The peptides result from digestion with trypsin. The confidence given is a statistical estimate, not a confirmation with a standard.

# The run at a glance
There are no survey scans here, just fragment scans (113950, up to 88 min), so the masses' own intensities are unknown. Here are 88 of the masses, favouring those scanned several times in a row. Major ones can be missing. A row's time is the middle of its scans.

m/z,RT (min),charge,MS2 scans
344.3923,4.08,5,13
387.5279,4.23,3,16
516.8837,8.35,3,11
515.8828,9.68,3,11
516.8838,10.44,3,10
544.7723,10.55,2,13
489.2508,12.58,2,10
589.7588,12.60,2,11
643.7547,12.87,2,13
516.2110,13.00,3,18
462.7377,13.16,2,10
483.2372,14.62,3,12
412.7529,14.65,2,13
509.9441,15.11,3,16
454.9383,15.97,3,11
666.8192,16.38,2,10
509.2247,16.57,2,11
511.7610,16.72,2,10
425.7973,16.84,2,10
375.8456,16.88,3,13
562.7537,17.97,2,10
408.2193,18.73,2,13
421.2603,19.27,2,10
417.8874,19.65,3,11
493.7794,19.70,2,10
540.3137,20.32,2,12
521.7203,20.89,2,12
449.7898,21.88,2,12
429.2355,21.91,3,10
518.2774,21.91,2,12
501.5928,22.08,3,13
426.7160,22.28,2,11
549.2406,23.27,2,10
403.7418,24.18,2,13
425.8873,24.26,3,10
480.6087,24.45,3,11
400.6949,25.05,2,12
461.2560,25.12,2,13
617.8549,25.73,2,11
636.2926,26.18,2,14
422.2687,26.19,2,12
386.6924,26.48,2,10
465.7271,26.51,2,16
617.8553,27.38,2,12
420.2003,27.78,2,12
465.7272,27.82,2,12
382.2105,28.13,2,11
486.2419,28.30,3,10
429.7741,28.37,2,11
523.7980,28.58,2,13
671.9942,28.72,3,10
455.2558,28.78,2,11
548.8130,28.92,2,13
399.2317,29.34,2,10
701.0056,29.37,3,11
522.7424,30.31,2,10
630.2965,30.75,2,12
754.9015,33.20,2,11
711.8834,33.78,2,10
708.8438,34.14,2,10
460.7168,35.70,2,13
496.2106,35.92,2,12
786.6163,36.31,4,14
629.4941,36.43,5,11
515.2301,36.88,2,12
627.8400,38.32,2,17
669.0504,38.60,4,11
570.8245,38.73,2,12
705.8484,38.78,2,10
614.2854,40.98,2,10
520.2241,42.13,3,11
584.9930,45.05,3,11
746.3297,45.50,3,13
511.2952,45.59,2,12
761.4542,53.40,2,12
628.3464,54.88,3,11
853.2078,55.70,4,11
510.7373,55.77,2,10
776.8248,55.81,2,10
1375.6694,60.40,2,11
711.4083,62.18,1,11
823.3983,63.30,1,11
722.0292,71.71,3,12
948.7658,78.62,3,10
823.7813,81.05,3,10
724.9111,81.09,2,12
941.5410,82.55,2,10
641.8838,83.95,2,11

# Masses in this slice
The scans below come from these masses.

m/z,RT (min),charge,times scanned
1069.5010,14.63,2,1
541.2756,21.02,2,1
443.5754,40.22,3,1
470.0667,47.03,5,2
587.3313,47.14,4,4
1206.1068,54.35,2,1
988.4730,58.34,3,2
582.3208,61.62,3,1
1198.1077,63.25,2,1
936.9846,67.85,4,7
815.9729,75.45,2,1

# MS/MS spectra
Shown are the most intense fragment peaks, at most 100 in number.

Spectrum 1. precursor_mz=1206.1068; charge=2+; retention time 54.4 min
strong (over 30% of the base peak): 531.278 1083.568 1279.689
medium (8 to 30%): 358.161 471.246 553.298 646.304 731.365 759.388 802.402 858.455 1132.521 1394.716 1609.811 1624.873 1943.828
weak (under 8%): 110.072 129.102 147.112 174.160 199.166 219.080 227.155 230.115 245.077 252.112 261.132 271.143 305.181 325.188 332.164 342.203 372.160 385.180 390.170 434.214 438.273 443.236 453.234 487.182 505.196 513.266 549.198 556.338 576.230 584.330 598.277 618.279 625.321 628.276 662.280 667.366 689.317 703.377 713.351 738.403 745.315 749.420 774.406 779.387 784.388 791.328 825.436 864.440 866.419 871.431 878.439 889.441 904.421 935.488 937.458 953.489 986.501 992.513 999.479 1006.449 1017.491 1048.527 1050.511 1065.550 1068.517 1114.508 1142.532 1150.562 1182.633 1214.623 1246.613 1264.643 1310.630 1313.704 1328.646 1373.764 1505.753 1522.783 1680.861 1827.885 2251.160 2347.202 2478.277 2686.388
Identified fragments: 129.102 y1-H2O; 147.112 y1; 219.080 int(M[+15.9949]A); 245.077 int(DE); 305.181 y3; 325.188 int(VPQ); 332.164 int(LM[+15.9949]A); 342.203 b3; 358.161 int(LDE); 372.160 int(ELM[+15.9949]-H2O); 390.170 int(ELM[+15.9949]); 438.273 int(PQVL); 453.234 b4-H2O; 471.246 b4; 505.196 int(DELM[+15.9949]); 513.266 y5-H2O; 531.278 y5; 553.298 int(PQVLD); 556.338 a5; 584.330 b5; 646.304 y6; 667.366 b6-CH4SO; 713.351 b6-H2O; 731.365 b6; 738.403 b7-CH4SO; 759.388 y7; 774.406 a7; 784.388 b7-H2O; 802.402 b7; 825.436 b8-CH4SO; 858.455 y8; 871.431 b8-H2O; 889.441 b8; 953.489 b9-CH4SO; 999.479 b9-H2O; 1017.491 b9; 1065.550 y10-H2O; 1068.517 b10-CH4SO; 1083.568 y10; 1114.508 b10-H2O; 1132.521 b10; 1182.633 y11; 1264.643 b12-CH4SO; 1279.689 y12; 1310.630 b12-H2O; 1328.646 b12; 1394.716 y13; 1505.753 y14-NH3; 1522.783 y14; 1609.811 y15; 1680.861 y16; 1827.885 y17
Likeliest peptide: LLDELM[+15.9949]ASQDPVPQVLDPESAK
How sure: near certain
Competing matches: none

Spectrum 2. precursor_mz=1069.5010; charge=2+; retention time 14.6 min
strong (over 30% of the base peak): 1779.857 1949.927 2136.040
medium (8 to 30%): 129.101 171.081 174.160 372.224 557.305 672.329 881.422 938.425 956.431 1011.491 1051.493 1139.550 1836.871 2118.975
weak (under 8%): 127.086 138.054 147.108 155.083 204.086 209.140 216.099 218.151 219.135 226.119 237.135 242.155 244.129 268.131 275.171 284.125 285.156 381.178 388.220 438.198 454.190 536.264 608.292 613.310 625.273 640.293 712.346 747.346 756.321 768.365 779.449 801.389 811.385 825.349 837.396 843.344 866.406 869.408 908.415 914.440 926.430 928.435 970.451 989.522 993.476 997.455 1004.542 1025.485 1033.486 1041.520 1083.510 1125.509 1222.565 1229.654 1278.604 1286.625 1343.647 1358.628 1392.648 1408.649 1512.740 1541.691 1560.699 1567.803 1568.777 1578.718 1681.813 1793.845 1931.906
Identified fragments: 129.101 y1-H2O; 536.264 y4; 557.305 b5; 768.365 b7-NH3; 811.385 y7; 914.440 b8; 993.476 b9-H2O; 1011.491 b9; 1125.509 y10; 1222.565 y11
Likeliest peptide: VREATNNEPWGASSTLM[+15.9949]EK via the M+2 peak
How sure: toss-up
Competing matches: VREATN[+0.9840]NEPWGASSTLM[+15.9949]EK via the M+1 peak (long shot)
A deamidated peptide is hard to tell from a heavier isotope of the unmodified one.

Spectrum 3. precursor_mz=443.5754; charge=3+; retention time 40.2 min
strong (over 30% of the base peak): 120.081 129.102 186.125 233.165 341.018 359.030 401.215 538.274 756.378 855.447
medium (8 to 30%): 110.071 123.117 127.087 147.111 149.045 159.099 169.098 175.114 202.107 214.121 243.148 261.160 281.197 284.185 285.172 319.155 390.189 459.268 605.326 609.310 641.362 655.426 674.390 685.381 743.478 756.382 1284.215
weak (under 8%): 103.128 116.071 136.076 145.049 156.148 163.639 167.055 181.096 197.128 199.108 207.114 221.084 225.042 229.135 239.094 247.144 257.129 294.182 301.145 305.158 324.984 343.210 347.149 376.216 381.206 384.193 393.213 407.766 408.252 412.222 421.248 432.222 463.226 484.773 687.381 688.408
Identified fragments: 110.071 imm H; 120.081 imm F; 186.125 a2; 214.121 b2; 305.158 y5++; 384.193 y3-NH3; 401.215 y3; 484.773 y8++; 538.274 y4; 609.310 y5; 756.378 y6; 855.447 y7
Likeliest peptide: NVFIVFAHPER
How sure: near certain
Competing matches: none

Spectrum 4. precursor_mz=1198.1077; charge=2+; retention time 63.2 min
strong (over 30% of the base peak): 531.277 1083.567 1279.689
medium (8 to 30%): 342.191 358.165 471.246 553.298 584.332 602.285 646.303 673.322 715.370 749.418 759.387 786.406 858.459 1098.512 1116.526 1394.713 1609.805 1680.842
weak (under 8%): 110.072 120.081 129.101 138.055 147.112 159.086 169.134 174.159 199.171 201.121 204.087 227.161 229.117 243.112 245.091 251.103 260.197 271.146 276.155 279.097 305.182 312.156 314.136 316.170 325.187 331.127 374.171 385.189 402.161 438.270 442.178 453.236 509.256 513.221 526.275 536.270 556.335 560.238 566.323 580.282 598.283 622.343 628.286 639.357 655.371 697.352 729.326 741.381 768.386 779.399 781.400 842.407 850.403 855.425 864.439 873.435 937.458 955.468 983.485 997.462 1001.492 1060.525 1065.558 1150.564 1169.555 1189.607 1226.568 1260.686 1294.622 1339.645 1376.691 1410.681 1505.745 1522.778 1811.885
Relative to scan 1, the neutral mass is about 16.00 Da lighter. The peaks in common include scan 1's y7, y8, y10, y12, y13, y14, y15 and y16. Moved by the same mass: scan 1's b6 to 715.370, b7 to 786.406, b8 to 873.435, b9 to 1001.492, b10 to 1116.526.
Identified fragments: 129.101 y1-H2O; 147.112 y1; 201.121 y2-NH3; 229.117 int(LD); 305.182 y3; 312.156 int(DPV); 314.136 int(PES); 316.170 int(LMA); 325.187 int(VPQ); 331.127 int(SQD); 402.161 int(ASQD); 438.270 int(PQVL); 453.236 b4-H2O; 471.246 b4; 531.277 y5; 553.298 int(PQVLD); 556.335 a5; 566.323 b5-H2O; 584.332 b5; 646.303 y6; 697.352 b6-H2O; 715.370 b6; 741.381 y7-H2O; 759.387 y7; 786.406 b7; 855.425 b8-H2O; 858.459 y8; 873.435 b8; 983.485 b9-H2O; 1001.492 b9; 1065.558 y10-H2O; 1083.567 y10; 1098.512 b10-H2O; 1116.526 b10; 1279.689 y12; 1294.622 b12-H2O; 1376.691 y13-H2O; 1394.713 y13; 1505.745 y14-NH3; 1522.778 y14; 1609.805 y15; 1680.842 y16; 1811.885 y17
Likeliest peptide: LLDELMASQDPVPQVLDPESAK
How sure: near certain
Competing matches: none

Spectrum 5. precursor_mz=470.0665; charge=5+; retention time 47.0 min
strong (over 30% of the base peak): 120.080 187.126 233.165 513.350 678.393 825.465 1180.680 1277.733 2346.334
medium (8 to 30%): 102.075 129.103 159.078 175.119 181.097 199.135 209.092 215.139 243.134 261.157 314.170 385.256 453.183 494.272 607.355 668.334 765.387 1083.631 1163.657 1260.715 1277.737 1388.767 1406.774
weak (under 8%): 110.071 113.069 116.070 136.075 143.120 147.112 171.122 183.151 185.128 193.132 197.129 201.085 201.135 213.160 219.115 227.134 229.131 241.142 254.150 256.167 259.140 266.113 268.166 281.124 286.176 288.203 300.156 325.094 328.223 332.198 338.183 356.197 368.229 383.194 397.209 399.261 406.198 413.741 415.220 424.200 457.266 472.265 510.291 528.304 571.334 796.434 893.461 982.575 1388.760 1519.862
Identified fragments: 175.119 y1; 185.128 int(AI); 193.132 y3++; 197.129 b2-H2O; 201.085 int(EA); 215.139 b2; 243.134 int(LE); 288.203 y2; 300.156 int(AID); 314.170 int(LEA); 328.223 b3; 368.229 y3-NH3; 385.256 y3; 413.741 y7++; 457.266 b4; 510.291 b5-H2O; 513.350 y4; 528.304 b5; 668.334 int(PTRPTD); 982.575 y8; 1083.631 y9; 1163.657 y10-NH3; 1180.680 y10; 1260.715 y11-NH3; 1277.733 y11; 1388.767 y12-H2O; 1406.774 y12; 1519.862 y13
Likeliest peptide: TLLEAIDAIEPPTRPTDKPLR
How sure: near certain
Competing matches: none

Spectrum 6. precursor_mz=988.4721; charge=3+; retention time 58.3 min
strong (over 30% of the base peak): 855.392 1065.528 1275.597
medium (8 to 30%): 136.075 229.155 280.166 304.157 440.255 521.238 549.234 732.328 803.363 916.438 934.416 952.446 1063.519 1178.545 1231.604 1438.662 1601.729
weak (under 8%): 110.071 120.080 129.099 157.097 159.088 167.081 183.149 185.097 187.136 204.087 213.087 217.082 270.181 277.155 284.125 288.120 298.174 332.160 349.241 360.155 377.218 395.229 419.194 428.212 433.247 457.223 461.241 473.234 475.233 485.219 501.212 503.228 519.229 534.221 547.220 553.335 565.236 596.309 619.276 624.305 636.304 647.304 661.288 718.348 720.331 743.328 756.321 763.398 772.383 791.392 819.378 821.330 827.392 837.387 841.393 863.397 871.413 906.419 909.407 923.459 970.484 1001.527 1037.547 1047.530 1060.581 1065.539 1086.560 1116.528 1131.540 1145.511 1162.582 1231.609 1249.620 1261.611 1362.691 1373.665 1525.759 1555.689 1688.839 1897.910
Identified fragments: 120.080 imm F; 136.075 imm Y; 213.087 int(PD); 277.155 int(IY); 280.166 int(LPS-H2O); 298.174 int(LPS); 304.157 y2; 360.155 int(PDF); 395.229 int(PLPS); 419.194 y3; 428.212 b4-CH4SO; 461.241 int(TYVP); 624.305 int(PSIYY); 661.288 y5; 732.328 y6; 756.321 b6; 791.392 b7-CH4SO; 803.363 y7; 827.392 a7; 837.387 b7-H2O; 855.392 b7; 916.438 y8; 952.446 b8; 1001.527 b9-CH4SO; 1047.530 b9-H2O; 1063.519 y9; 1065.528 b9; 1162.582 b10; 1178.545 y10; 1231.604 b11-H2O; 1249.620 b11; 1275.597 y11; 1362.691 b12; 1438.662 y12; 1525.759 b13; 1601.729 y13; 1688.839 b14
Likeliest peptide: KEM[+15.9949]STYVPLPSIYYPDFIAANQDER
How sure: near certain
Competing matches: none

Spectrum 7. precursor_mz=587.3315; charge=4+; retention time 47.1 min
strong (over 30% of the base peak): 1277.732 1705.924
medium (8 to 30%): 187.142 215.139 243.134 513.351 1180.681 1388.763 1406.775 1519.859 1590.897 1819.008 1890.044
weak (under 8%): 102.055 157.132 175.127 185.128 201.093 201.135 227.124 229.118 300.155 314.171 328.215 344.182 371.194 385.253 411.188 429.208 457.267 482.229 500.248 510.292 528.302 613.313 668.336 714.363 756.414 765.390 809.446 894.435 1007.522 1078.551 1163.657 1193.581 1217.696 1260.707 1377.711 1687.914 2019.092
Same neutral mass as scan 5, in a different charge state and at about the same time. Shared peaks include scan 5's b4, b5, y3, y4, y10, y11, y12 and y13.
Identified fragments: 102.055 imm E; 157.132 int(AI-CO); 185.128 int(AI); 187.142 a2; 215.139 b2; 229.118 int(ID); 243.134 int(LE); 300.155 int(AID); 314.171 int(LEA); 371.194 int(AIDA); 385.253 y3; 457.267 b4; 510.292 b5-H2O; 513.351 y4; 528.302 b5; 668.336 int(PTRPTD); 756.414 b7; 809.446 b15++; 1163.657 y10-NH3; 1180.681 y10; 1260.707 y11-NH3; 1277.732 y11; 1388.763 y12-H2O; 1406.775 y12; 1519.859 y13; 1590.897 y14; 1687.914 y15-H2O; 1705.924 y15; 1819.008 y16; 1890.044 y17; 2019.092 y18
Likeliest peptide: TLLEAIDAIEPPTRPTDKPLR
How sure: near certain
Competing matches: none

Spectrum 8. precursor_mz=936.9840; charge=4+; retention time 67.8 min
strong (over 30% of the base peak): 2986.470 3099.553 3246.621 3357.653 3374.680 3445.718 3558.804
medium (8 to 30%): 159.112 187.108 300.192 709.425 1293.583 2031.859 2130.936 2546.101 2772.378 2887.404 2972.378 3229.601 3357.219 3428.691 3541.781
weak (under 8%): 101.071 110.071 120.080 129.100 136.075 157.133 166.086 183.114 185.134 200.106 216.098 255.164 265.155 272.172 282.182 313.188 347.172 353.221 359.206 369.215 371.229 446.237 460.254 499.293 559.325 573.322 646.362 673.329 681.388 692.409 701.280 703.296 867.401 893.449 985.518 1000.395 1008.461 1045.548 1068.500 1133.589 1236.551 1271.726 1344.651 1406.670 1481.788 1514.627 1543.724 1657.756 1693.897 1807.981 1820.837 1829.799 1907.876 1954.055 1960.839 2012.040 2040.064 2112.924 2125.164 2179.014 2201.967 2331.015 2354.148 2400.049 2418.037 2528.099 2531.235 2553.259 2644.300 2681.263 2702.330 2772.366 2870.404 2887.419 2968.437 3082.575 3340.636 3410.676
Identified fragments: 101.071 imm Q; 110.071 imm H; 120.080 imm F; 136.075 imm Y; 159.112 a2; 187.108 b2; 272.172 y2; 282.182 b3-H2O; 300.192 b3; 313.188 int(LAQ); 347.172 int(AQF); 353.221 b4-H2O; 359.206 y3; 371.229 b4; 446.237 y4; 460.254 int(LAQF); 499.293 b5; 559.325 y5; 646.362 b6; 893.449 y8; 1008.461 y9; 1236.551 y11; 1293.583 y12; 1406.670 y13; 1543.724 y14; 1657.756 y15; 1820.837 y16; 1907.876 y17; 2179.014 y20; 2531.235 y23; 2644.300 y24; 2772.378 y26; 2870.404 y27-NH3; 2887.404 y27; 2968.437 y28-H2O; 2986.470 y28; 3099.553 y29; 3229.601 y30-NH3; 3246.621 y30; 3357.653 y31-NH3; 3374.680 y31; 3428.691 y32-NH3; 3445.718 y32; 3541.781 y33-NH3; 3558.804 y33
Likeliest peptide: SVLAQFLVDAGIRPVSIASYNHLGNNDGYNLSSPR
How sure: near certain
Competing matches: none

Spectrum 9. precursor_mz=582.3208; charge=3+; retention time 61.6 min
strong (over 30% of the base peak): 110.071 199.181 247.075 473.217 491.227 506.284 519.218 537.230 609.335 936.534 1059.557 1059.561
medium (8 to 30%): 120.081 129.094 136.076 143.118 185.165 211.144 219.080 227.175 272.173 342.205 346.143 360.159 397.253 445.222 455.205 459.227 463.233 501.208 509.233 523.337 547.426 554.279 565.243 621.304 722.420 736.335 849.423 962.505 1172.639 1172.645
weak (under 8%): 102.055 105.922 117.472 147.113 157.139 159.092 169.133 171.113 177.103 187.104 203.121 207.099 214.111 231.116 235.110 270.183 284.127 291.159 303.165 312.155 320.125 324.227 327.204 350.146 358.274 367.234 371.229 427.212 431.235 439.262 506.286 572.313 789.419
Identified fragments: 110.071 imm H; 199.181 a2; 227.175 b2; 272.173 y2; 324.227 int(LPL); 342.205 b3; 346.143 int(DMV); 350.146 int(DPH); 360.159 y6-NH3++; 459.227 int(LDMV); 506.284 y4; 554.279 int(PLIDD); 572.313 b5; 621.304 y5; 736.335 y6; 849.423 y7; 962.505 y8; 1059.557 y9; 1172.645 y10
Likeliest peptide: ILDMVLPLIDDPHPR via the M+1 peak
How sure: near certain
Competing matches: none

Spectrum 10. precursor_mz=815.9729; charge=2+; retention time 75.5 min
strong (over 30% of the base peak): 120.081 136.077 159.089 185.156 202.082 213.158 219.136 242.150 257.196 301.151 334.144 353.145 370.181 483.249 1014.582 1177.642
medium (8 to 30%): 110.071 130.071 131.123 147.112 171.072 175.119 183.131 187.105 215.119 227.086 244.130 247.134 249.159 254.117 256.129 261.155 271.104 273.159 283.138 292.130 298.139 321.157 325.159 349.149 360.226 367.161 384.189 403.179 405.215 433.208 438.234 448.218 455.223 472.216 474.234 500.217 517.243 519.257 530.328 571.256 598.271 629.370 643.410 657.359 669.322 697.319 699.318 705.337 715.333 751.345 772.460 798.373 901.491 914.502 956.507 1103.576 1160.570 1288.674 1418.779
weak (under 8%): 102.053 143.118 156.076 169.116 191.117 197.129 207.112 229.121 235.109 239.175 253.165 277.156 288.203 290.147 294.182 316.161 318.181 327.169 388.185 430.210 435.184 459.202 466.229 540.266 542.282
Identified fragments: 136.077 imm Y; 147.112 y1; 213.158 b2; 244.130 y2-NH3; 261.155 y2; 360.226 y3; 530.328 y5; 643.410 y6; 772.460 y7; 901.491 y8; 1014.582 y9; 1177.642 y10; 1288.674 y11-NH3; 1418.779 y12
Likeliest peptide: LVLQYLEELGIVNK
How sure: near certain
Competing matches: none

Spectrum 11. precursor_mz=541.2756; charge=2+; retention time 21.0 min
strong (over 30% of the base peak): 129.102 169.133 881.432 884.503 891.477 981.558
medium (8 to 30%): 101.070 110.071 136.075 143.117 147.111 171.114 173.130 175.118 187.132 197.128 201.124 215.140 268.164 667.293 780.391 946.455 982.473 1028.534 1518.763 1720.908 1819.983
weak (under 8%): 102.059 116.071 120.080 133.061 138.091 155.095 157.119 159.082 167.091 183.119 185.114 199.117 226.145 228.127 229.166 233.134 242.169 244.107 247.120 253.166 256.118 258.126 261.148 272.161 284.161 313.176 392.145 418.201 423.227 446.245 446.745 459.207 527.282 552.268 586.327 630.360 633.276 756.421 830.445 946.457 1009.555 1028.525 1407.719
Identified fragments: 120.080 imm F; 129.102 y1-H2O; 147.111 y1; 173.130 a2; 201.124 b2; 284.161 b3-H2O; 423.227 y3; 552.268 y4; 667.293 y5; 780.391 y6; 881.432 y7; 982.473 y8
Likeliest peptide: VTTLDEFEK
How sure: near certain
Competing matches: none

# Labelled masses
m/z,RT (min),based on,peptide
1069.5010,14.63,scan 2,VREATNNEPWGASSTLM[+15.9949]EK via the M+2 peak (uncertain)
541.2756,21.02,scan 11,VTTLDEFEK
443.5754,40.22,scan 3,NVFIVFAHPER
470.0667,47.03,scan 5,TLLEAIDAIEPPTRPTDKPLR
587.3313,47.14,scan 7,TLLEAIDAIEPPTRPTDKPLR
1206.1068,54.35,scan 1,LLDELM[+15.9949]ASQDPVPQVLDPESAK
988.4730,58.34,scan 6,KEM[+15.9949]STYVPLPSIYYPDFIAANQDER
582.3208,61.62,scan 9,ILDMVLPLIDDPHPR via the M+1 peak
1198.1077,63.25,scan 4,LLDELMASQDPVPQVLDPESAK
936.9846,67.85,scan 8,SVLAQFLVDAGIRPVSIASYNHLGNNDGYNLSSPR
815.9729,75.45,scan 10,LVLQYLEELGIVNK